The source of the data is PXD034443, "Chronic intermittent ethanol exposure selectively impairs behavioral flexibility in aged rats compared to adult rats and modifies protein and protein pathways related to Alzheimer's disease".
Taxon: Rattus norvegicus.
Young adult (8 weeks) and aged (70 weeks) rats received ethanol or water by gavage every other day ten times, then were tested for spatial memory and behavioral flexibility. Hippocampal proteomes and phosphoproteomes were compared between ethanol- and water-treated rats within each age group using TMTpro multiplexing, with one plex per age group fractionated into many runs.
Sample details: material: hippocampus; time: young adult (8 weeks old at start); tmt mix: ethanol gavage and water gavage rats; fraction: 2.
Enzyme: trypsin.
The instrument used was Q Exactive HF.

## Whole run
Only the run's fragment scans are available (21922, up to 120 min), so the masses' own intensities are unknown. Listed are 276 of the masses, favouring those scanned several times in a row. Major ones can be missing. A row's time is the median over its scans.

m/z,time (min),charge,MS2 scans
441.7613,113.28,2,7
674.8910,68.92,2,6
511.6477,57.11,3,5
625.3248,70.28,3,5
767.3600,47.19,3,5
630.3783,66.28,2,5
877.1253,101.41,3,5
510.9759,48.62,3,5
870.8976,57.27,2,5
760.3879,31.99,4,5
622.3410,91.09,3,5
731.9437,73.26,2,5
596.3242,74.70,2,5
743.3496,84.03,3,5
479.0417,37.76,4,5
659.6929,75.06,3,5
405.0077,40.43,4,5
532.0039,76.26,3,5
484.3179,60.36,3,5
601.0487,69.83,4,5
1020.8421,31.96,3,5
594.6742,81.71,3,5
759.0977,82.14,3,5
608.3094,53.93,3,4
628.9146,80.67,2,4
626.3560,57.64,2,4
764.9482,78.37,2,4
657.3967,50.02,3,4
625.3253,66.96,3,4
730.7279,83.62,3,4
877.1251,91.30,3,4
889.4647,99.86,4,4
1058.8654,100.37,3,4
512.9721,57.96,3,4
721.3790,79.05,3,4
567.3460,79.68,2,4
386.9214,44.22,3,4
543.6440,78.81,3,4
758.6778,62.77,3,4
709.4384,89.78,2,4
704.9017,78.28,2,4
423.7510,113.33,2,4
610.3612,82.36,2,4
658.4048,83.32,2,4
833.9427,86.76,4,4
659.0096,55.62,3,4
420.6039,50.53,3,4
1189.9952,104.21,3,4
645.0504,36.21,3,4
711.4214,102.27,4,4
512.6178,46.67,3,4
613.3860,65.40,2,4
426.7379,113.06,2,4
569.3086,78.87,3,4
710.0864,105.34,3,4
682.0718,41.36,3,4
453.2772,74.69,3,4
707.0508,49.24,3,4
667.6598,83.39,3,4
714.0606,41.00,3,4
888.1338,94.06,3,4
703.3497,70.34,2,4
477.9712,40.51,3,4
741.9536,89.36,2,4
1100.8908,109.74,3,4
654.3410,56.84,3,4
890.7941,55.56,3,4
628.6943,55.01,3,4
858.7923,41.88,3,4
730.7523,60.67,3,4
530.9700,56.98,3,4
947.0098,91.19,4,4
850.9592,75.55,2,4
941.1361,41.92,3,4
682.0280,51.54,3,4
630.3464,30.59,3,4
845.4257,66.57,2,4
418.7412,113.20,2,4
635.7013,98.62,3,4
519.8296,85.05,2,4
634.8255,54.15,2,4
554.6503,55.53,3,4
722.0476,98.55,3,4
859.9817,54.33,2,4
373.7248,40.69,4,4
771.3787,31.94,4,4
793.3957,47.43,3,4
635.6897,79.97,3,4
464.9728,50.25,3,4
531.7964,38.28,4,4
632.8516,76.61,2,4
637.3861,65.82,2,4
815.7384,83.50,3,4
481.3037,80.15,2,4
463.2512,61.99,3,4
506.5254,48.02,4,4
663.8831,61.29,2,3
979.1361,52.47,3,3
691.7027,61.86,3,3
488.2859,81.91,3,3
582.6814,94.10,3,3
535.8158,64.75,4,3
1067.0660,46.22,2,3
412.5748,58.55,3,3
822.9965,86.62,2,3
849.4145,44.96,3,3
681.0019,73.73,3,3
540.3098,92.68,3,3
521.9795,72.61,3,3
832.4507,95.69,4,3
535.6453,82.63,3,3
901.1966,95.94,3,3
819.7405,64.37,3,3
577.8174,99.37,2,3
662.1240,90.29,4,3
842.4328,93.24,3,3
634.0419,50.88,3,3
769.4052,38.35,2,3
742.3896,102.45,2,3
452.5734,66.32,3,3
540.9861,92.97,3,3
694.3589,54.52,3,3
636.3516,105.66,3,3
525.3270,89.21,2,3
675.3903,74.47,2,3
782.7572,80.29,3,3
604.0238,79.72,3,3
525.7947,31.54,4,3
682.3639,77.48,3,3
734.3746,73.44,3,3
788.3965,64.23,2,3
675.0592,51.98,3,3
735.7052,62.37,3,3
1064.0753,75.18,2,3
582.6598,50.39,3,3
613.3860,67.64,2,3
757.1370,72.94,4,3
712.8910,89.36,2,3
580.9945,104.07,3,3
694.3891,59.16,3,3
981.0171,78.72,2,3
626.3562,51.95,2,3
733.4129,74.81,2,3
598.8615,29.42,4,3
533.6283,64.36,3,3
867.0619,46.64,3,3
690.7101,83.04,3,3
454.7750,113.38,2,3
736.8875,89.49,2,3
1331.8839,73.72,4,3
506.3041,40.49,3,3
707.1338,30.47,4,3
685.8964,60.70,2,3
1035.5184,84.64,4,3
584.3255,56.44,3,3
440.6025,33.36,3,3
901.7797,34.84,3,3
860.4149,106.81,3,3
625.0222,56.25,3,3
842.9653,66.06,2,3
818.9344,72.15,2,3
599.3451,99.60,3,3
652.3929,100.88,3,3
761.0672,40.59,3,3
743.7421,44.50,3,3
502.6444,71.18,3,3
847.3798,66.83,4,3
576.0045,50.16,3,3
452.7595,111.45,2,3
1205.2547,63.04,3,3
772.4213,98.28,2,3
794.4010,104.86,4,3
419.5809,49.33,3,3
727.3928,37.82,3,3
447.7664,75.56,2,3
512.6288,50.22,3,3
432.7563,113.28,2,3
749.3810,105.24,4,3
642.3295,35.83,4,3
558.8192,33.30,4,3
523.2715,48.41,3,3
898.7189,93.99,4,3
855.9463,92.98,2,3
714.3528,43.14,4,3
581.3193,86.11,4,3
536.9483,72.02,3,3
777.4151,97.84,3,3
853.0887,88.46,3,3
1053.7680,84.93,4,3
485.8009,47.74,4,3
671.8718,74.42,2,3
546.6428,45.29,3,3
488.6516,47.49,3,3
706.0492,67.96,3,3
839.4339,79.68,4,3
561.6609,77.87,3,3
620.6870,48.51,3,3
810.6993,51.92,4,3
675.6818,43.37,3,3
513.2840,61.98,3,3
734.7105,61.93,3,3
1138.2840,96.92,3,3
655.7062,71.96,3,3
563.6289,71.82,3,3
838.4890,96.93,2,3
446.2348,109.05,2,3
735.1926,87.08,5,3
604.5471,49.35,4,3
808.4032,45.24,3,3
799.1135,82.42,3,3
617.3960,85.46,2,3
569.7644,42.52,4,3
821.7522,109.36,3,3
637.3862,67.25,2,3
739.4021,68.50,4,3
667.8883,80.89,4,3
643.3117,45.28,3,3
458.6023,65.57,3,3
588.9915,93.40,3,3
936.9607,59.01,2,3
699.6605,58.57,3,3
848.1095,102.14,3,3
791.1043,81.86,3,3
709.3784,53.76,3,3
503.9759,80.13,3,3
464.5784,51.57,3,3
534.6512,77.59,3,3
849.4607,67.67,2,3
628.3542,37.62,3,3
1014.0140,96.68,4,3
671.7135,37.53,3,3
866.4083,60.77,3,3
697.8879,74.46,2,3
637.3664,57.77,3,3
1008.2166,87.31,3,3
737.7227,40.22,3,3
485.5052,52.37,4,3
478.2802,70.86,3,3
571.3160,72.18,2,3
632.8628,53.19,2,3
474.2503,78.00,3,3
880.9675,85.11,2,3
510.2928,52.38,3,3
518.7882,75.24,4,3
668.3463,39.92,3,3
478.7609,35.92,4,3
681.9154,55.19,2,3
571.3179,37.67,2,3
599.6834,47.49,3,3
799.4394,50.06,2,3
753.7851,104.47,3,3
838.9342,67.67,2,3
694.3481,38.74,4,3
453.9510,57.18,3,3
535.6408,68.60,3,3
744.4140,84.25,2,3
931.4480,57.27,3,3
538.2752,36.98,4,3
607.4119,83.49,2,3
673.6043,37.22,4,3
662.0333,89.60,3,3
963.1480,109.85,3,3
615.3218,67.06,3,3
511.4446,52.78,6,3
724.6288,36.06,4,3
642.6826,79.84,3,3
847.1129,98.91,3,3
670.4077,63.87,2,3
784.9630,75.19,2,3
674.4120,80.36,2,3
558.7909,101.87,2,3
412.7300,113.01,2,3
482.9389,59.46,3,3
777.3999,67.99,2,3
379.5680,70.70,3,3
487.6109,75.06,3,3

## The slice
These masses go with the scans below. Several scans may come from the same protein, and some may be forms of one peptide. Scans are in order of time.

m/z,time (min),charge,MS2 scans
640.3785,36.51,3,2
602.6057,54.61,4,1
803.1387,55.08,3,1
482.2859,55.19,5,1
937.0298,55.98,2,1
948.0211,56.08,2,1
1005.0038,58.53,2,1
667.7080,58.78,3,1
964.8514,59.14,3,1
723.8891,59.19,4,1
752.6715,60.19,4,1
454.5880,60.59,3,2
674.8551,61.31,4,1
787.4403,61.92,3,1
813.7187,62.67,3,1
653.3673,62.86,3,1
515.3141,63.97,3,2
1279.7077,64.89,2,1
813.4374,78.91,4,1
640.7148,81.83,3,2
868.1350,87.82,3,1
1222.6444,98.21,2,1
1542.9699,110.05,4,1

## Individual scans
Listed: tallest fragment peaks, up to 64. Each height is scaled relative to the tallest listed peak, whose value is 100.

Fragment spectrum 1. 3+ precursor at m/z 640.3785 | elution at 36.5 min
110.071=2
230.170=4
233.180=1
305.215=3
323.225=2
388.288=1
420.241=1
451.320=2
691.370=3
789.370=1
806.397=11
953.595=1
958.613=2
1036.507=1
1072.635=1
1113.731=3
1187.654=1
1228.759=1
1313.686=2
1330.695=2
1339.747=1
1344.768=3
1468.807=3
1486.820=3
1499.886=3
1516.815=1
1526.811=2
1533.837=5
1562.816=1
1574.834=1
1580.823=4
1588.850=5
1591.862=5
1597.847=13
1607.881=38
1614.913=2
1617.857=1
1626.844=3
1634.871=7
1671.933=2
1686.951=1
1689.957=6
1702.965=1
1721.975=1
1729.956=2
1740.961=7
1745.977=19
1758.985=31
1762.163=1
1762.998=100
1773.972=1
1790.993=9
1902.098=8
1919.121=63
Annotated peaks:
  305.215 intact tag
  420.241 b1
  451.320 y1
  691.370 b3
  789.370 b4-17
  806.397 b4
  1036.507 b6
  1113.731 y4
  1228.759 y5
  1468.807 b7
  1499.886 y7
  1919.121 precursor
Candidate sequences:
1. [TMTpro]-DRDDMVK[TMTpro]K[TMTpro]: fairly confident
Protein: Plasma membrane calcium-transporting ATPase 3 (Atp2b3, Q64568)

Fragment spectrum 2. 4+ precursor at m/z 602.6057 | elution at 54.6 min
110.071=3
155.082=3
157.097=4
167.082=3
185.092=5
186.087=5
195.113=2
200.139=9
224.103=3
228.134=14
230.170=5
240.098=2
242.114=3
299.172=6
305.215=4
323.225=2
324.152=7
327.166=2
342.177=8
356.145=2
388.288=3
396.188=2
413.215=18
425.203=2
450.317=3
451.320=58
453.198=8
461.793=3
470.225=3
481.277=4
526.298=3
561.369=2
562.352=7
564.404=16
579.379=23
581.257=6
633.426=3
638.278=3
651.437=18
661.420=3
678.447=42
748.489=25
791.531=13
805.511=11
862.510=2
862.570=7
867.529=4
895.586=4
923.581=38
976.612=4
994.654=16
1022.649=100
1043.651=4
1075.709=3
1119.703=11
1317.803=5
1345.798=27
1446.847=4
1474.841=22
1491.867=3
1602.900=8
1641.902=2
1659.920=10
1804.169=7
Annotated peaks:
  155.082 internal GP
  157.097 internal PS-28
  167.082 internal PS-18
  185.092 internal PS
  186.087 internal QG
  195.113 internal PP
  224.103 internal GPS-18
  242.114 internal GPS
  305.215 intact tag
  356.145 internal PEE
  451.320 y1
  453.198 internal PPEE
  564.404 y2
  581.257 internal PPEEQ
  633.426 y3-18
  638.278 internal PPEEQG
  651.437 y3
  748.489 y4
  805.511 y5
  895.586 a3
  923.581 b3
  994.654 a4
  1022.649 b4
  1119.703 b5
  1317.803 a7
  1345.798 b7
  1446.847 a8
  1474.841 b8
  1602.900 b9
  1641.902 b10-18
  1659.920 b10
Candidate sequences:
1. [TMTpro]-K[TMTpro]GEVPPEEQGPSIK[TMTpro]: confident
Protein: Protein unc-13 homolog A (Unc13a, Q62768)

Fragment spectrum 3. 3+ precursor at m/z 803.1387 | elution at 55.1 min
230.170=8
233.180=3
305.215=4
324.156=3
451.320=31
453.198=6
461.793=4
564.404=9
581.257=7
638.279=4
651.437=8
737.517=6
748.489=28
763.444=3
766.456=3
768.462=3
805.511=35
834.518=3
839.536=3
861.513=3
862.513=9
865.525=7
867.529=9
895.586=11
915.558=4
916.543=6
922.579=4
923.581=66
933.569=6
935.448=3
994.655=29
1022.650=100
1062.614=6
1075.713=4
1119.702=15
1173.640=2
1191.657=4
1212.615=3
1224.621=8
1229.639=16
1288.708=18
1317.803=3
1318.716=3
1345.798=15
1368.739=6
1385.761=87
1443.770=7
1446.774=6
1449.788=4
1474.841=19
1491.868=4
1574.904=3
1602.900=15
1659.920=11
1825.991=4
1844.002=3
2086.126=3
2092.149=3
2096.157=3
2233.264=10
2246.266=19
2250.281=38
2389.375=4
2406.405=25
The same neutral mass as scan 2, at another charge and at about the same time. Shared peaks include scan 2's b8, b9, b10, y1, y2, y3, y4 and y5.
Annotated peaks:
  305.215 intact tag
  324.156 internal PPE
  451.320 y1
  453.198 internal PPEE
  564.404 y2
  581.257 internal PPEEQ
  638.279 internal PPEEQG
  651.437 y3
  737.517 b1
  748.489 y4
  805.511 y5
  895.586 a3
  915.558 y6-18
  916.543 y6-17
  923.581 b3
  933.569 y6
  994.655 a4
  1022.650 b4
  1062.614 y7
  1119.702 b5
  1173.640 y8-18
  1191.657 y8
  1288.708 y9
  1317.803 a7
  1345.798 b7
  1368.739 y10-17
  1385.761 y10
  1474.841 b8
  1574.904 a9
  1602.900 b9
  1659.920 b10
  1825.991 b12-18
  1844.002 b12
Candidate sequences:
1. [TMTpro]-K[TMTpro]GEVPPEEQGPSIK[TMTpro]: confident
Protein: Protein unc-13 homolog A (Unc13a, Q62768)

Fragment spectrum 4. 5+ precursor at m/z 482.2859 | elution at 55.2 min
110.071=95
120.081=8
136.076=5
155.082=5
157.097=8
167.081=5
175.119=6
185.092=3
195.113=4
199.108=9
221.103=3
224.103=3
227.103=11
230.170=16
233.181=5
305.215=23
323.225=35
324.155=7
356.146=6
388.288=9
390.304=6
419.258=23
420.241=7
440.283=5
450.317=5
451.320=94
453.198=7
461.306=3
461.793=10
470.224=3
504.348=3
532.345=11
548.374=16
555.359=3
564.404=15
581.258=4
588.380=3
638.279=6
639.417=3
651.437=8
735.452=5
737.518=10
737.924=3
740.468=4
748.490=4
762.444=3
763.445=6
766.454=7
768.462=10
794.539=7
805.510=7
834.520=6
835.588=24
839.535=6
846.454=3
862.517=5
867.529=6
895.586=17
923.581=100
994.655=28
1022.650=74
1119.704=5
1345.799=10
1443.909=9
The same neutral mass as scan 2, at another charge. The peaks in common include that scan's b4, b5, b7, y1, y2, y3, y4 and y5.
Annotated peaks:
  155.082 internal GP
  157.097 internal PS-28
  167.081 internal PS-18
  185.092 internal PS
  195.113 internal PP
  199.108 internal PE-28
  227.103 internal PE
  305.215 intact tag
  324.155 internal PPE
  356.146 internal PEE
  451.320 y1
  453.198 internal PPEE
  564.404 y2
  581.258 internal PPEEQ
  638.279 internal PPEEQG
  651.437 y3
  737.518 b1
  737.924 b8(2+)
  748.490 y4
  794.539 b2
  805.510 y5
  895.586 a3
  923.581 b3
  994.655 a4
  1022.650 b4
  1119.704 b5
  1345.799 b7
Candidate sequences:
1. [TMTpro]-K[TMTpro]GEVPPEEQGPSIK[TMTpro]: confident
Protein: Protein unc-13 homolog A (Unc13a, Q62768)

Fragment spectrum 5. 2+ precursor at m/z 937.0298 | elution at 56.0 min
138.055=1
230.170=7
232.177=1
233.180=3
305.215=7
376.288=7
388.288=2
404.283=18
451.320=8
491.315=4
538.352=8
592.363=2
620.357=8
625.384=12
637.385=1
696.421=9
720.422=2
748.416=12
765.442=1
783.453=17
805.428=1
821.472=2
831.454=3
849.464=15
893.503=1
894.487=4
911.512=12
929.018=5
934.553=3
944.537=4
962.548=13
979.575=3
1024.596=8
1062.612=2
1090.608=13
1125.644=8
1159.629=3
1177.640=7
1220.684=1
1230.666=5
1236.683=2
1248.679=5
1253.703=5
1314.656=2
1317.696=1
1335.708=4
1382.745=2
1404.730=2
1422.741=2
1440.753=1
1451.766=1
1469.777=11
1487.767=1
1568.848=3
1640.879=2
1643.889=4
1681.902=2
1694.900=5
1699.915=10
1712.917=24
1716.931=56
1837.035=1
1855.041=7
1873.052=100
Annotated peaks:
  305.215 intact tag
  376.288 a1
  404.283 b1
  451.320 y1
  491.315 b2
  538.352 y2
  592.363 a3
  620.357 b3
  625.384 y3
  696.421 y4
  720.422 a4
  748.416 b4
  765.442 y5-18
  783.453 y5
  821.472 a5
  831.454 b5-18
  849.464 b5
  893.503 y6-18
  894.487 y6-17
  911.512 y6
  934.553 a6
  944.537 b6-18
  962.548 b6
  1024.596 y7
  1062.612 a7
  1090.608 b7
  1125.644 y8
  1159.629 b8-18
  1177.640 b8
  1220.684 a9
  1230.666 b9-18
  1236.683 y9-17
  1248.679 b9
  1253.703 y9
  1317.696 b10-18
  1335.708 b10
  1382.745 y10
  1404.730 b11-18
  1422.741 b11
  1451.766 y11-18
  1469.777 y11
  1873.052 precursor
Candidate sequences:
1. [TMTpro]-VSEQTLQSASSK[TMTpro]: confident
Protein: Synaptojanin-1 (Synj1, Q62910)

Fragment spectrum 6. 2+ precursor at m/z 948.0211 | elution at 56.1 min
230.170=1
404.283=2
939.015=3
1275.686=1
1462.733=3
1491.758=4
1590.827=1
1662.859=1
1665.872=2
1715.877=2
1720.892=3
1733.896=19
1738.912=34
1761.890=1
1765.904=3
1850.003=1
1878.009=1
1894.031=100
Annotated peaks:
  404.283 b1
  939.015 precursor-18(2+)
  1491.758 y11
Candidate sequences:
1. [TMTpro]-VSEQTLQSASSK[TMTpro], carrying a sodium ion in place of a proton (+21.982 Da) at an undetermined site: tentative
Protein: Synaptojanin-1 (Synj1, Q62910), if the peptide is right

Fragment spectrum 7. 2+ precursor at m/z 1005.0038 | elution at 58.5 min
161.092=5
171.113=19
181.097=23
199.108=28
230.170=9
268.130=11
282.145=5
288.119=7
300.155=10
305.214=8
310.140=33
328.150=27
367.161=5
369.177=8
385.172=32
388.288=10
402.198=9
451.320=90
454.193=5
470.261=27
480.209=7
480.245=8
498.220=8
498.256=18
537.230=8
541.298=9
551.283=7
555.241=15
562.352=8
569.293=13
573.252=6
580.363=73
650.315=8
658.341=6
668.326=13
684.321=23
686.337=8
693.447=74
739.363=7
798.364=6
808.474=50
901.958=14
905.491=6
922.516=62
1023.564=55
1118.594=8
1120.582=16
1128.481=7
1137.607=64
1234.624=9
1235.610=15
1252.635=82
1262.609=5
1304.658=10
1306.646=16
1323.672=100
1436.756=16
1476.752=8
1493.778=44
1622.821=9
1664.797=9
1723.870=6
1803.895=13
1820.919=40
Annotated peaks:
  161.092 a2
  171.113 internal GL
  181.097 internal PT-18
  199.108 internal PT
  268.130 b3-18
  282.145 internal EGL-18
  288.119 internal TEG
  300.155 internal EGL
  305.214 intact tag
  310.140 internal PTE-18
  328.150 internal PTE
  369.177 b4-18
  385.172 internal PTEG
  451.320 y1
  498.220 b5-18
  498.256 internal PTEGL
  555.241 b6-18
  562.352 y2-18
  569.293 internal PTEGLA
  573.252 b6
  580.363 y2
  658.341 a7
  668.326 b7-18
  686.337 b7
  693.447 y3
  739.363 b8-18
  808.474 y4
  901.958 y14-18(2+)
  905.491 y5-17
  922.516 y5
  1023.564 y6
  1120.582 y7-17
  1137.607 y7
  1234.624 y8-18
  1235.610 y8-17
  1252.635 y8
  1306.646 y9-17
  1323.672 y9
  1436.756 y10
  1476.752 y11-17
  1493.778 y11
  1622.821 y12
  1723.870 y13
  1803.895 y14-17
  1820.919 y14
Candidate sequences:
1. TSPTEGLADNTNDLEK[TMTpro]: confident
Protein: Plasma membrane calcium-transporting ATPase 3 (Atp2b3, Q64568)

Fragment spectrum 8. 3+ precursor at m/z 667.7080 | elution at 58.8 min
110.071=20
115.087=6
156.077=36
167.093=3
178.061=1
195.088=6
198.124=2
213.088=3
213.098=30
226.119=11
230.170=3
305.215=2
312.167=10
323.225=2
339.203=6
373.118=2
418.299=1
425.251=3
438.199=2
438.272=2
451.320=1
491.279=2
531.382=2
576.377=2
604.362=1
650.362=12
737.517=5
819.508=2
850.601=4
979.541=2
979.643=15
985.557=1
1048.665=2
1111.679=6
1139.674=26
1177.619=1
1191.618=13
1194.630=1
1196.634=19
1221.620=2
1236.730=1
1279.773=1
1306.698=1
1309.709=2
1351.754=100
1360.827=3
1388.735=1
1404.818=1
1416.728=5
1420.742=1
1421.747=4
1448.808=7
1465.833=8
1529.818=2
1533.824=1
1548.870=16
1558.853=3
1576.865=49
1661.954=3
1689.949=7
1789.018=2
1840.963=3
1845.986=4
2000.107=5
Annotated peaks:
  110.071 immonium H
  156.077 y1
  195.088 y2-18
  198.124 internal PQ-28
  213.088 internal PD
  213.098 y2
  226.119 internal PQ
  305.215 intact tag
  312.167 y3
  339.203 internal PQI
  373.118 internal C[Carbamidomethyl]PD
  425.251 y4
  438.199 internal PDPQ
  438.272 internal PQIV
  650.362 y6
  737.517 b1
  850.601 b2
  979.643 b3
  1111.679 a4
  1139.674 b4
  1236.730 b5
  1351.754 b6
  1448.808 b7
  1548.870 a8
  1558.853 b8-18
  1576.865 b8
  1661.954 a9
  1689.949 b9
  1789.018 b10
Candidate sequences:
1. [TMTpro]-K[TMTpro]LEC[Carbamidomethyl]PDPQIVGH: confident
Protein: Protein unc-13 homolog A (Unc13a, Q62768)

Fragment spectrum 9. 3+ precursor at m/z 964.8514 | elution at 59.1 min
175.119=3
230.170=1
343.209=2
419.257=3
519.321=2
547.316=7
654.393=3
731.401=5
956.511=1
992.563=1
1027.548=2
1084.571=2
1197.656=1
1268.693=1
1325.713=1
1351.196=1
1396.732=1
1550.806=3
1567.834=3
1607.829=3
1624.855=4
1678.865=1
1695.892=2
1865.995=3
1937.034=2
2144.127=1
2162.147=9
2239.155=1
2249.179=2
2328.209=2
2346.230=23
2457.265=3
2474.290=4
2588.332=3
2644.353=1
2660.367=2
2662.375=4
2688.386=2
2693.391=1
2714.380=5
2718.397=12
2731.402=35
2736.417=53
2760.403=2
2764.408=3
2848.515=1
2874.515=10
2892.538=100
Annotated peaks:
  175.119 y1
  343.209 y3
  419.257 b1
  519.321 a2
  547.316 b2
  654.393 y6
  731.401 b4
  956.511 b6
  992.563 y10-17
  1027.548 b7
  1084.571 b8
  1197.656 b9
  1268.693 b10
  1325.713 b11
  1351.196 b26-17(2+)
  1396.732 y14-17
  1550.806 y16-17
  1567.834 y16
  1607.829 y17-17
  1624.855 y17
  1678.865 y18-17
  1695.892 y18
  1865.995 y20
  1937.034 y21
  2144.127 y23-18
  2162.147 y23
  2239.155 b21
  2249.179 y24
  2328.209 y25-18
  2346.230 y25
  2457.265 y26-17
  2474.290 y26
  2892.538 precursor
Candidate sequences:
1. [TMTpro]-NQPSPQAGLAGPGPSGYGAARPTIPAR: confident
Protein: Synaptojanin-1 (Synj1, Q62910)

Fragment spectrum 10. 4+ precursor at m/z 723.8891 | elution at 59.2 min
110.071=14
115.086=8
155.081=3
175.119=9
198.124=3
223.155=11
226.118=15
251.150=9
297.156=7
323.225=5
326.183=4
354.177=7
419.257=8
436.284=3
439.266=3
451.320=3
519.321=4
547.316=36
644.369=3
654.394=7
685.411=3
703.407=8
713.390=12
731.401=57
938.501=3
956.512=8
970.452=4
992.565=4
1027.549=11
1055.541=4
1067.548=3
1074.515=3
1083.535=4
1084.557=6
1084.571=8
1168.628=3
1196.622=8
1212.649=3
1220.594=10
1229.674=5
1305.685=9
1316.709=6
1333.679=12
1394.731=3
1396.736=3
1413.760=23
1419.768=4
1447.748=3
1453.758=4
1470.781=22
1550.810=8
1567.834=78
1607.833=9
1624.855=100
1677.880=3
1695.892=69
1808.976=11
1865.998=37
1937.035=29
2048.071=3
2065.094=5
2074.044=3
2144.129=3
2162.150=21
The same neutral mass as scan 9, in a different charge state and at about the same time. The peaks in common include that scan's y1, y6, y16, y17, y18, y20, y21 and y23.
Annotated peaks:
  155.081 internal GP
  175.119 y1
  198.124 internal QP-28
  226.118 internal QP
  297.156 internal PQA
  326.183 y3-17
  354.177 internal PQAG
  419.257 b1
  439.266 y4-17
  519.321 a2
  547.316 b2
  644.369 b3
  654.394 y6
  703.407 a4
  713.390 b4-18
  731.401 b4
  938.501 b6-18
  956.512 b6
  992.565 y10-17
  1027.549 b7
  1067.548 b8-17
  1084.571 b8
  1212.649 y12-17
  1229.674 y12
  1316.709 y13
  1396.736 y14-17
  1413.760 y14
  1453.758 y15-17
  1470.781 y15
  1550.810 y16-17
  1567.834 y16
  1607.833 y17-17
  1624.855 y17
  1677.880 y18-18
  1695.892 y18
  1808.976 y19
  1865.998 y20
  1937.035 y21
  2048.071 y22-17
  2065.094 y22
  2144.129 y23-18
  2162.150 y23
Candidate sequences:
1. [TMTpro]-NQPSPQAGLAGPGPSGYGAARPTIPAR: confident
Protein: Synaptojanin-1 (Synj1, Q62910)

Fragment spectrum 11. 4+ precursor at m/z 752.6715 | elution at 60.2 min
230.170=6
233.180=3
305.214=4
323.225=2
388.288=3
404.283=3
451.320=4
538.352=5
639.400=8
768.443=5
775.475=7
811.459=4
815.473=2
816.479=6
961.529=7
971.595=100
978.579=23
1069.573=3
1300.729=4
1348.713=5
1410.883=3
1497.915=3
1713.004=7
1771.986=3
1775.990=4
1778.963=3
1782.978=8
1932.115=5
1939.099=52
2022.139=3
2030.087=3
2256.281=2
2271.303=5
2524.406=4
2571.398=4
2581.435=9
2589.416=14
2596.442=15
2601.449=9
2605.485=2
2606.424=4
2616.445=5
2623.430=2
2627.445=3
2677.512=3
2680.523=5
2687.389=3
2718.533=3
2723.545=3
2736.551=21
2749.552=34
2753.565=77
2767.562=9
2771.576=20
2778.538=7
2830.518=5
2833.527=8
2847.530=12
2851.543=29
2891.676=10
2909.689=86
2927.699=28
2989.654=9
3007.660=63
Annotated peaks:
  305.214 intact tag
  404.283 b1
  451.320 y1
  538.352 y2
  639.400 y3
  768.443 y4
  775.475 b5
  961.529 internal PESQSK[TMTpro]
  971.595 b7-98
  978.579 y6
  1069.573 b7
  1410.883 y7
  1497.915 y8
  1713.004 y10
  1932.115 b13-98
  1939.099 y12
  2022.139 y13-98
  2030.087 b13
  2271.303 b16-98
  3007.660 precursor
Candidate sequences:
1. [TMTpro]-VSAGRLT[Phospho]PESQSK[TMTpro]PLETSK[TMTpro]: confident
Protein: Synaptojanin-1 (Synj1, Q62910)

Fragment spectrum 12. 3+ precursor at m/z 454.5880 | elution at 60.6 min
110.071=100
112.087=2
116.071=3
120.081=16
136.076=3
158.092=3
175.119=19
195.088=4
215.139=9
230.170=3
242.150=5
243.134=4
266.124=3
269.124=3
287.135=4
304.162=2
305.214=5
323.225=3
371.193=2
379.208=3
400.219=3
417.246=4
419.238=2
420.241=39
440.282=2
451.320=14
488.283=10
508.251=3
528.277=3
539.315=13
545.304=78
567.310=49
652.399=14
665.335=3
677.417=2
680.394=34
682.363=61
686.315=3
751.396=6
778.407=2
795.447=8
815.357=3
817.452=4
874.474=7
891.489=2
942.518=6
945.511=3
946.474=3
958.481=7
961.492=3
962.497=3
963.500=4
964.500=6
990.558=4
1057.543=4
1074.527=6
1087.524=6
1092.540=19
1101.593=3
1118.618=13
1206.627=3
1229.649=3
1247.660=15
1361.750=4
Annotated peaks:
  110.071 immonium H
  112.087 immonium R-17
  120.081 immonium F
  158.092 y1-17
  175.119 y1
  195.088 internal HG
  215.139 internal LE-28
  242.150 internal GAL
  243.134 internal LE
  266.124 internal HGA
  287.135 y2-17
  304.162 y2
  305.214 intact tag
  371.193 internal GALE
  379.208 internal LHGA
  400.219 y3-17
  417.246 y3
  420.241 b1
  488.283 y4
  528.277 y5-17
  539.315 a2
  545.304 y5
  567.310 b2
  652.399 a3
  665.335 y6-17
  680.394 b3
  682.363 y6
  795.447 y7
  817.452 b4
  874.474 b5
  942.518 y8
  945.511 b6
  1361.750 precursor
Candidate sequences:
1. [TMTpro]-DFLHGALER: confident
Protein: Protein unc-13 homolog A (Unc13a, Q62768)

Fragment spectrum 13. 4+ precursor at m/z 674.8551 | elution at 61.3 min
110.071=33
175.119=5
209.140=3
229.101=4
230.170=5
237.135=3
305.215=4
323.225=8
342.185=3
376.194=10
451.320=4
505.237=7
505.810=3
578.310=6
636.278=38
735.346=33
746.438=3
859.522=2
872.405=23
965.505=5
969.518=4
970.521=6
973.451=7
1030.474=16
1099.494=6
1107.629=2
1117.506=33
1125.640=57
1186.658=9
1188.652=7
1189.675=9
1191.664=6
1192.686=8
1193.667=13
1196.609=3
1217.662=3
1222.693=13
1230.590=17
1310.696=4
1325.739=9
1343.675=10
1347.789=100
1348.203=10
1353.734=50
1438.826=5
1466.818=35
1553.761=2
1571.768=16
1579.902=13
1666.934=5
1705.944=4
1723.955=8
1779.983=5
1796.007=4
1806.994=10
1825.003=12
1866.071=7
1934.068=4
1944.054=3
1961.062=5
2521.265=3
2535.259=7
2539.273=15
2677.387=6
Annotated peaks:
  110.071 immonium H
  175.119 y1
  209.140 internal HV-28
  229.101 internal PM
  237.135 internal HV
  305.215 intact tag
  342.185 internal PML
  376.194 y4
  505.237 y5
  505.810 b4(2+)
  578.310 b3
  636.278 y6
  735.346 y7
  872.405 y8
  973.451 y9
  1030.474 y10
  1099.494 y11-18
  1107.629 b5-18
  1117.506 y11
  1125.640 b5
  1222.693 b6
  1230.590 y12
  1325.739 a7
  1343.675 y13
  1353.734 b7
  1438.826 a8
  1466.818 b8
  1553.761 y15-18
  1571.768 y15
  1579.902 b9
  1666.934 b10
  1705.944 b11-18
  1723.955 b11
  1806.994 b12-18
  1825.003 b12
  1944.054 b13-18
Candidate sequences:
1. [TMTpro]-SADK[TMTpro]DPMLLSGTHVMEGSGR: confident
Protein: Plasma membrane calcium-transporting ATPase 3 (Atp2b3, Q64568)

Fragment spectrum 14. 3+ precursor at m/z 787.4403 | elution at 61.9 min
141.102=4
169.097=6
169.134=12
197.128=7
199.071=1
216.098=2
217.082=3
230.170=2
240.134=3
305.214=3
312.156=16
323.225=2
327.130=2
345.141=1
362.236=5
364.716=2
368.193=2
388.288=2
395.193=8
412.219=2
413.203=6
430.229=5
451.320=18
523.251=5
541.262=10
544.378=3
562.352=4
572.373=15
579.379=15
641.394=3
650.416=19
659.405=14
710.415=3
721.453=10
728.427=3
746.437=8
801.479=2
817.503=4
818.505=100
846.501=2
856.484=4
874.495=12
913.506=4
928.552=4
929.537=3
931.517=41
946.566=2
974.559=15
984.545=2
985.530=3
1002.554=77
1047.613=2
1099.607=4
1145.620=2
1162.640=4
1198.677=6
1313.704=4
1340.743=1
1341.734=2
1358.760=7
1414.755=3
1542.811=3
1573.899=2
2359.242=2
Annotated peaks:
  141.102 internal AP-28
  169.097 internal AP
  169.134 internal PV-28
  197.128 internal PV
  199.071 internal DT-18
  216.098 internal SQ
  217.082 internal DT
  240.134 internal PAA
  305.214 intact tag
  312.156 internal PVD
  327.130 internal DTQ-18
  345.141 internal DTQ
  362.236 b1
  368.193 internal QPAA
  413.203 internal PVDT
  451.320 y1
  541.262 internal PVDTQ
  544.378 a3
  562.352 y2-17
  572.373 b3
  579.379 y2
  641.394 b4-18
  650.416 y3
  659.405 b4
  721.453 y4
  728.427 b5-18
  746.437 b5
  801.479 y5-17
  818.505 y5
  846.501 a6
  856.484 b6-18
  874.495 b6
  913.506 b7-18
  929.537 y6-17
  931.517 b7
  946.566 y6
  974.559 a8
  984.545 b8-18
  985.530 b8-17
  1002.554 b8
  1047.613 y7
  1099.607 b9
  1145.620 y8-17
  1162.640 y8
  1198.677 b10
  1313.704 b11
  1340.743 y10-18
  1341.734 y10-17
  1358.760 y10
  1414.755 b12
  1542.811 b13
Candidate sequences:
1. [TMTpro]-GPLSSQGAPVDTQPAAQK[TMTpro]: confident
Protein: Synaptojanin-1 (Synj1, Q62910)

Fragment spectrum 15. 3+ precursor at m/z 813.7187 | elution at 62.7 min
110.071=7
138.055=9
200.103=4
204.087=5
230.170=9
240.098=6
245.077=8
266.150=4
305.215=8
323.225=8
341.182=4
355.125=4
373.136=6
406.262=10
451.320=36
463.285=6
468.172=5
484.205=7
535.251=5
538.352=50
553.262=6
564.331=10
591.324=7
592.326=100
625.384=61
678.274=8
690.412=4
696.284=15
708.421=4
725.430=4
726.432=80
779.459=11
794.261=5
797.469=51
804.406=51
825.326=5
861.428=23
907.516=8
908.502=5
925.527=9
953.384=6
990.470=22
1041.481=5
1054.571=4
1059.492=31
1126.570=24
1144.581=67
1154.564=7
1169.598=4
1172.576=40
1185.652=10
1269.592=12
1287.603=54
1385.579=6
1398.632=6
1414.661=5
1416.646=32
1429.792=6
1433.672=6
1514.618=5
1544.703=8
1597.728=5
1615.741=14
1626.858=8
Annotated peaks:
  200.103 internal QA
  245.077 internal DE
  305.215 intact tag
  355.125 internal DEQ-18
  373.136 internal DEQ
  406.262 b1
  451.320 y1
  463.285 b2
  538.352 y2
  564.331 a3
  592.326 b3
  625.384 y3
  708.421 y4-18
  726.432 y4
  779.459 y5-18
  797.469 y5
  804.406 b5
  861.428 b6
  907.516 y6-18
  908.502 y6-17
  925.527 y6
  990.470 b7
  1054.571 y7
  1059.492 b8-98
  1169.598 y8
  1172.576 b9-98
  1287.603 b10-98
  1385.579 b10
  1416.646 b11-98
  1514.618 b11
  1544.703 b12-98
  1615.741 b13-98
Candidate sequences:
1. [TMTpro]-TGEPDGES[Phospho]LDEQATSSK[TMTpro]: confident
Protein: CDC42 effector protein (Rho GTPase binding) 4 (Predicted), isoform CRA_a (Cdc42ep4, A0A8I5Y758)

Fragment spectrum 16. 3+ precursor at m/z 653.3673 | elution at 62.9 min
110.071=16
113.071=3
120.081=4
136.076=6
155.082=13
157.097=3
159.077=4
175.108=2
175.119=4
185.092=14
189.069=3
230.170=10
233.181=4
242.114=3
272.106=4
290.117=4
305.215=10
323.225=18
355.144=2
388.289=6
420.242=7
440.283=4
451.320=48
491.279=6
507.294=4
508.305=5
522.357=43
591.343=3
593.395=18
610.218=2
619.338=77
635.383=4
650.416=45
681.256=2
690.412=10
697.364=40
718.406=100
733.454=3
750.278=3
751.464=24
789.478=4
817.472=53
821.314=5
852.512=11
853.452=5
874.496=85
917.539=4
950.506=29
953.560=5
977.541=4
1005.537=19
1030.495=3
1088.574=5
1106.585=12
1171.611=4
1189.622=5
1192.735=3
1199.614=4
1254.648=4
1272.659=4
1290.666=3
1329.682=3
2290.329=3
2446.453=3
Annotated peaks:
  157.097 internal VG
  159.077 internal TG
  189.069 internal GM
  272.106 internal GMT-18
  290.117 internal GMT
  305.215 intact tag
  420.242 b1
  451.320 y1
  491.279 b2
  522.357 y2
  591.343 a3
  593.395 y3
  619.338 b3
  650.416 y4
  690.412 a4
  718.406 b4
  733.454 y5-18
  751.464 y5
  789.478 a5
  817.472 b5
  852.512 y6
  874.496 b6
  953.560 y7
  977.541 a7
  1005.537 b7
  1088.574 b8-18
  1106.585 b8
  1189.622 b9-18
  1290.666 b10-18
Candidate sequences:
1. [TMTpro]-DAQVVGMTTTGAAK[TMTpro]: confident
Protein: NFX1-type zinc finger-containing protein 1 (Znfx1, Q7TP99)

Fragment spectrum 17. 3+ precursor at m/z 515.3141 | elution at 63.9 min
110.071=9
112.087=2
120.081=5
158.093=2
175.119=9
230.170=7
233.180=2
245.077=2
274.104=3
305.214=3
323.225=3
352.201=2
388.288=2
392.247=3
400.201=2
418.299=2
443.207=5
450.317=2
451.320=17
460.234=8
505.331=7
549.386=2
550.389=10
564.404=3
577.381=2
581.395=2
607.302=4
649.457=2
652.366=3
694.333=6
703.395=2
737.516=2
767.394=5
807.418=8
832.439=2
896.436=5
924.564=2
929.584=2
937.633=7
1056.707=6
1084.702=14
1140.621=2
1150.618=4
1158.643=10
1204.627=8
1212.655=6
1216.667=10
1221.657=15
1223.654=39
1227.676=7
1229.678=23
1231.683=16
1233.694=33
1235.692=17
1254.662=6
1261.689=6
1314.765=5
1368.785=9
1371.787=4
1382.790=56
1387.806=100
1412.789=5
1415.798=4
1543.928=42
Annotated peaks:
  112.087 immonium R-17
  120.081 immonium F
  158.093 y1-17
  175.119 y1
  305.214 intact tag
  443.207 y4-17
  460.234 y4
  607.302 y5
  694.333 y6
  737.516 b1
  807.418 y7
  937.633 b3
  1056.707 a4
  1084.702 b4
  1543.928 precursor
Candidate sequences:
1. [TMTpro]-K[TMTpro]LSFPMGR: fairly confident
Protein: Synaptojanin-1 (Synj1, Q62910)

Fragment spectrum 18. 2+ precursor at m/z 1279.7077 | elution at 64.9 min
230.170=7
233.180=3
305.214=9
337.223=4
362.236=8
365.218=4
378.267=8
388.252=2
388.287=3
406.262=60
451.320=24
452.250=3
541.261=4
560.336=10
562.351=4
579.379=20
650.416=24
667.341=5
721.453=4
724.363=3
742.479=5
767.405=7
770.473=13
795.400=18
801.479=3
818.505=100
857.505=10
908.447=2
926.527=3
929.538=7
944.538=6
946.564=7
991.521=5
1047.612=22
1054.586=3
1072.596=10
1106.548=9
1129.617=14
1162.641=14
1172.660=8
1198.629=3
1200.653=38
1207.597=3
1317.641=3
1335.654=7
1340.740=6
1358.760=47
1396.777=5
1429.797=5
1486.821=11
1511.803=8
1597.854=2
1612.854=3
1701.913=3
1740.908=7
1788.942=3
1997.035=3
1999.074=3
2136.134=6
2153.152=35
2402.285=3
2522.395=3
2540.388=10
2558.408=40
Compared with scan 14, the neutral mass is about 198.10 Da heavier. Recurring here: scan 14's y2, y3, y4, y5, y6, y7, y8 and y10. Moved by the same mass: scan 14's b1 to 560.336 (b3 here), b3 to 770.473 (b5 here), b4 to 857.505 (b6 here), b5 to 944.538 (b7 here), b6 to 1072.596 (b8 here).
Annotated peaks:
  305.214 intact tag
  365.218 internal PGPL
  378.267 a1
  406.262 b1
  451.320 y1
  452.250 internal PGPLS
  541.261 internal PVDTQ
  560.336 b3
  562.351 y2-17
  579.379 y2
  650.416 y3
  721.453 y4
  742.479 a5
  770.473 b5
  801.479 y5-17
  818.505 y5
  857.505 b6
  926.527 b7-18
  929.538 y6-17
  944.538 b7
  946.564 y6
  991.521 y17-17(2+)
  1047.612 y7
  1054.586 b8-18
  1072.596 b8
  1129.617 b9
  1162.641 y8
  1172.660 a10
  1200.653 b10
  1340.740 y10-18
  1358.760 y10
  1396.777 b12
  1429.797 y11
  1486.821 y12
  1511.803 b13
  1597.854 y13-17
  1612.854 b14
  1701.913 y14
  1740.908 b15
  1788.942 y15
  1999.074 y17
  2136.134 y19-17
  2153.152 y19
  2558.408 precursor
Candidate sequences:
1. [TMTpro]-TPGPLSSQGAPVDTQPAAQK[TMTpro]: confident
Protein: Synaptojanin-1 (Synj1, Q62910)

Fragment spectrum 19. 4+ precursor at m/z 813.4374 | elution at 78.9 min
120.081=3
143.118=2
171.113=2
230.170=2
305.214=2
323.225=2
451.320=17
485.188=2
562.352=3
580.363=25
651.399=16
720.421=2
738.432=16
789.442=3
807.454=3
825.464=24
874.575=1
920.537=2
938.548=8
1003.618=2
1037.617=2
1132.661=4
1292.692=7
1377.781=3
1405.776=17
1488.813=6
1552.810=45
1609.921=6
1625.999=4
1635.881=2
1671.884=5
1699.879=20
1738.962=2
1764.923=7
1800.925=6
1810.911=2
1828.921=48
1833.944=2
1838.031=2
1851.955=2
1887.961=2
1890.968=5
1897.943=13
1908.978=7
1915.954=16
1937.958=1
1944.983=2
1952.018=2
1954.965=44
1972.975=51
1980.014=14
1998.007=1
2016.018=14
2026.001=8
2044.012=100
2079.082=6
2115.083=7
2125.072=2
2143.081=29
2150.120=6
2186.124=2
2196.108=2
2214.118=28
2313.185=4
Annotated peaks:
  120.081 immonium F
  143.118 internal AV-28
  171.113 internal AV
  305.214 intact tag
  451.320 y1
  562.352 y2-18
  580.363 y2
  651.399 y3
  720.421 y4-18
  738.432 y4
  807.454 y5-18
  825.464 y5
  874.575 b2
  920.537 y6-18
  938.548 y6
  1003.618 b3
  1037.617 y7
  1132.661 b4
  1292.692 b5
  1377.781 a6
  1405.776 b6
  1488.813 b7-64
  1552.810 b7
  1635.881 b8-64
  1671.884 a8
  1699.879 b8
  1764.923 b9-64
  1800.925 a9
  1810.911 b9-18
  1828.921 b9
  1851.955 b10-64
  1887.961 a10
  1897.943 b10-18
  1908.978 b11-64
  1915.954 b10
  1944.983 a11
  1954.965 b11-18
  1972.975 b11
  1980.014 b12-64
  2016.018 a12
  2026.001 b12-18
  2044.012 b12
  2079.082 b13-64
  2115.083 a13
  2125.072 b13-18
  2143.081 b13
  2150.120 b14-64
  2186.124 a14
  2196.108 b14-18
  2214.118 b14
  2313.185 b15
Candidate sequences:
1. [TMTpro]-HK[TMTpro]EEC[Carbamidomethyl]LM[Oxidation]FESGAVAVLSSAEK[TMTpro]: confident
Protein: Synaptojanin-1 (Synj1, Q62910)

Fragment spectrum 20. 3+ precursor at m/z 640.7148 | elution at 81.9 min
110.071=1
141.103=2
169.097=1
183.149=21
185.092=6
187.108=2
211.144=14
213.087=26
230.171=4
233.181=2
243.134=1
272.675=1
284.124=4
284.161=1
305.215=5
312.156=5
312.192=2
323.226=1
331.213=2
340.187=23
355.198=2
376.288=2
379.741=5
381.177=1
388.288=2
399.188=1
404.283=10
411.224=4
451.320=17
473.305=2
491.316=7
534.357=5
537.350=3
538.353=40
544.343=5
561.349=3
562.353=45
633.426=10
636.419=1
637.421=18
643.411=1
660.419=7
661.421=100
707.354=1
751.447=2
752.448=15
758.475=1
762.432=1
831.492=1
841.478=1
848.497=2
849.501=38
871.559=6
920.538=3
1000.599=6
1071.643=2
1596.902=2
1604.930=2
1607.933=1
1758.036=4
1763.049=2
Annotated peaks:
  141.103 internal AP-28
  169.097 internal AP
  183.149 internal PI-28
  185.092 internal PD-28
  187.108 internal VS
  211.144 internal PI
  213.087 internal PD
  243.134 internal IE
  284.124 internal APD
  305.215 intact tag
  312.156 internal PDV
  340.187 internal PIE
  355.198 internal SAVP
  376.288 a1
  399.188 internal PDVS
  404.283 b1
  411.224 internal PIEA
  451.320 y1
  473.305 b2-18
  491.316 b2
  534.357 a3
  538.353 y2
  544.343 b3-18
  562.353 b3
  633.426 a4
  637.421 y3
  643.411 b4-18
  661.421 b4
  752.448 y4
  758.475 b5
  831.492 y5-18
  849.501 y5
  871.559 b6
  920.538 y6
  1000.599 b7
  1071.643 b8
Candidate sequences:
1. [TMTpro]-VSAVPIEAPDVSK[TMTpro]: confident
Protein: Protein unc-13 homolog A (Unc13a, Q62768)

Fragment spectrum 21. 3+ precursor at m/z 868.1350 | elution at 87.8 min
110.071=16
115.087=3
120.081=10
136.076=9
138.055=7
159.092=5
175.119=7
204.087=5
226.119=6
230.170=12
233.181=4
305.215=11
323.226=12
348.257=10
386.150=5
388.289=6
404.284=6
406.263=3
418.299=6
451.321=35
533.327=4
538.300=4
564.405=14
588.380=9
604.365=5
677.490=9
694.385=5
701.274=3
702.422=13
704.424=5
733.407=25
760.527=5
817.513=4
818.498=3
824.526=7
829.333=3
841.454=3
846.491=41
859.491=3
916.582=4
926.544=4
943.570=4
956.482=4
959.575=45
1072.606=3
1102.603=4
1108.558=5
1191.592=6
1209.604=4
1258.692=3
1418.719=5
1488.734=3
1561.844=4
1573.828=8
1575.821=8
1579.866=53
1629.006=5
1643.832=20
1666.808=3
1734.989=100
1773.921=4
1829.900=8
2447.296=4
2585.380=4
Annotated peaks:
  110.071 immonium H
  159.092 immonium W
  305.215 intact tag
  386.150 internal PQC[Carbamidomethyl]
  404.284 b1
  451.321 y1
  533.327 b2
  588.380 y2
  604.365 b3
  701.274 internal PQC[Carbamidomethyl]WE
  702.422 y3
  733.407 b4
  818.498 a5
  829.333 internal PQC[Carbamidomethyl]WEQ
  846.491 b5
  926.544 y5-17
  943.570 y5
  959.575 b6
  1072.606 y6
  1258.692 y7
  1418.719 y8
  1643.832 y10
Candidate sequences:
1. [TMTpro]-VEAELLPQC[Carbamidomethyl]WEQINHK[TMTpro]: confident
Protein: RAB11-binding protein RELCH (Relch, A0A8I5ZRA1)

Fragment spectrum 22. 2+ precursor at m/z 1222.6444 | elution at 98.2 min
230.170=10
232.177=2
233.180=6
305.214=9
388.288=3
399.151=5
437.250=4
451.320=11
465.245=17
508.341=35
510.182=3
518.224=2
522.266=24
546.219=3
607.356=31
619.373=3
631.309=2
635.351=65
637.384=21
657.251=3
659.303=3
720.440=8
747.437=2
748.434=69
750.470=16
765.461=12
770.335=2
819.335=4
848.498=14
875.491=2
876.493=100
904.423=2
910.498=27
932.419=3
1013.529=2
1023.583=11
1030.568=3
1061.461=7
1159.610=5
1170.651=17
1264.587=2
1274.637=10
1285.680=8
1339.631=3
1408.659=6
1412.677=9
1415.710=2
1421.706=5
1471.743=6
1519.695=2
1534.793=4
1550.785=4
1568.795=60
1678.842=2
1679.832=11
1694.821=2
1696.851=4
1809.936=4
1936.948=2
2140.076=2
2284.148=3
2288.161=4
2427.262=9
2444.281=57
Annotated peaks:
  305.214 intact tag
  399.151 internal PGED
  437.250 a1
  451.320 y1
  465.245 b1
  508.341 y2
  522.266 b2
  546.219 internal PGEDF
  607.356 a3
  619.373 y3-18
  635.351 b3
  637.384 y3
  659.303 internal PGEDFL
  720.440 a4
  748.434 b4
  750.470 y4
  848.498 a5
  876.493 b5
  910.498 y5
  1023.583 y6
  1030.568 b7
  1159.610 b8
  1170.651 y7
  1274.637 b9
  1285.680 y8
  1421.706 b10
  1471.743 y10
  1534.793 b11
  1550.785 y11-18
  1568.795 y11
  1678.842 y12-18
  1679.832 y12-17
  1694.821 b12
  1696.851 y12
  1809.936 y13
  1936.948 b14
  2444.281 precursor
Candidate sequences:
1. [TMTpro]-C[Carbamidomethyl]GIIQPGEDFLC[Carbamidomethyl]LEGK[TMTpro]: confident
Protein: Plasma membrane calcium-transporting ATPase 3 (Atp2b3, Q64568)

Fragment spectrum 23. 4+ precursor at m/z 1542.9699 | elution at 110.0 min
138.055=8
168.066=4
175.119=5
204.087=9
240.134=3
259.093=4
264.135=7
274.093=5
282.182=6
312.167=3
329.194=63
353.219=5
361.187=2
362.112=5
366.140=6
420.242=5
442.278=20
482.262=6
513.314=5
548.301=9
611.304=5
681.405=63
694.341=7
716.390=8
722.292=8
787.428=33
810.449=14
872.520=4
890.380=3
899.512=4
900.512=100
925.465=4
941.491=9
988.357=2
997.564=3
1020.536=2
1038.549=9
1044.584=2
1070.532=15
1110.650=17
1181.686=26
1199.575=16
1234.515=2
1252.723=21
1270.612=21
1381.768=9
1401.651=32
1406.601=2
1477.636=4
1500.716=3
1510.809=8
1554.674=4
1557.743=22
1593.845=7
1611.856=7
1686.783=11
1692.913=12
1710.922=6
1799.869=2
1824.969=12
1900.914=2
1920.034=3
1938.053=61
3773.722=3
Annotated peaks: none made
Candidate sequences: unidentified

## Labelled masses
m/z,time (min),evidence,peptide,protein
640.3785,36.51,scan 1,[TMTpro]-DRDDMVK[TMTpro]K[TMTpro],Atp2b3
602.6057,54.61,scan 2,[TMTpro]-K[TMTpro]GEVPPEEQGPSIK[TMTpro],Unc13a
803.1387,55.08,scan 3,[TMTpro]-K[TMTpro]GEVPPEEQGPSIK[TMTpro],Unc13a
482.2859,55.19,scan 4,[TMTpro]-K[TMTpro]GEVPPEEQGPSIK[TMTpro],Unc13a
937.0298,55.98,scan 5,[TMTpro]-VSEQTLQSASSK[TMTpro],Synj1
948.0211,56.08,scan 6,"[TMTpro]-VSEQTLQSASSK[TMTpro], carrying a sodium ion in place of a proton (+21.982 Da) at an undetermined site (only a guess)","Synj1, if the peptide is right"
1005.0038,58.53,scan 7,TSPTEGLADNTNDLEK[TMTpro],Atp2b3
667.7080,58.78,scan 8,[TMTpro]-K[TMTpro]LEC[Carbamidomethyl]PDPQIVGH,Unc13a
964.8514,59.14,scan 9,[TMTpro]-NQPSPQAGLAGPGPSGYGAARPTIPAR,Synj1
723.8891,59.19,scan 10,[TMTpro]-NQPSPQAGLAGPGPSGYGAARPTIPAR,Synj1
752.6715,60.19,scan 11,[TMTpro]-VSAGRLT[Phospho]PESQSK[TMTpro]PLETSK[TMTpro],Synj1
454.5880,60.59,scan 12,[TMTpro]-DFLHGALER,Unc13a
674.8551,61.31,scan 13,[TMTpro]-SADK[TMTpro]DPMLLSGTHVMEGSGR,Atp2b3
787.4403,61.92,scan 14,[TMTpro]-GPLSSQGAPVDTQPAAQK[TMTpro],Synj1
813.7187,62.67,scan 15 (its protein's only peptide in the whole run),[TMTpro]-TGEPDGES[Phospho]LDEQATSSK[TMTpro],Cdc42ep4 (rests on one peptide)
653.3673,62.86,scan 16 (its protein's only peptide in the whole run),[TMTpro]-DAQVVGMTTTGAAK[TMTpro],Znfx1 (rests on one peptide)
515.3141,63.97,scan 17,[TMTpro]-K[TMTpro]LSFPMGR,Synj1
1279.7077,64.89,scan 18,[TMTpro]-TPGPLSSQGAPVDTQPAAQK[TMTpro],Synj1
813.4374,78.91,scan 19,[TMTpro]-HK[TMTpro]EEC[Carbamidomethyl]LM[Oxidation]FESGAVAVLSSAEK[TMTpro],Synj1
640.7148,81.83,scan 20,[TMTpro]-VSAVPIEAPDVSK[TMTpro],Unc13a
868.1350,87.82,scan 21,[TMTpro]-VEAELLPQC[Carbamidomethyl]WEQINHK[TMTpro],Relch
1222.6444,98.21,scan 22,[TMTpro]-C[Carbamidomethyl]GIIQPGEDFLC[Carbamidomethyl]LEGK[TMTpro],Atp2b3
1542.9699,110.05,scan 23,unassigned,-

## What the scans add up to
- Scans 1, 7, 13 and 22: 4 peptides of Plasma membrane calcium-transporting ATPase 3 (Atp2b3, Q64568). These scans cover residues 65-80, 254-273, 626-633 and 719-734 of its 1258 residues.
- Scans 2, 3, 4, 8, 12 and 20: 4 peptides of Protein unc-13 homolog A (Unc13a, Q62768). These scans cover residues 401-413, 1043-1056, 1175-1183 and 1218-1229 of its 1735 residues.
- Scans 5, 9, 10, 11, 14, 17, 18 and 19: 7 peptides of Synaptojanin-1 (Synj1, Q62910). These scans cover residues 26-46, 504-515, 710-717, 1075-1094, 1172-1198 and 1211-1229 of its 1574 residues. Scan 6 may belong here too.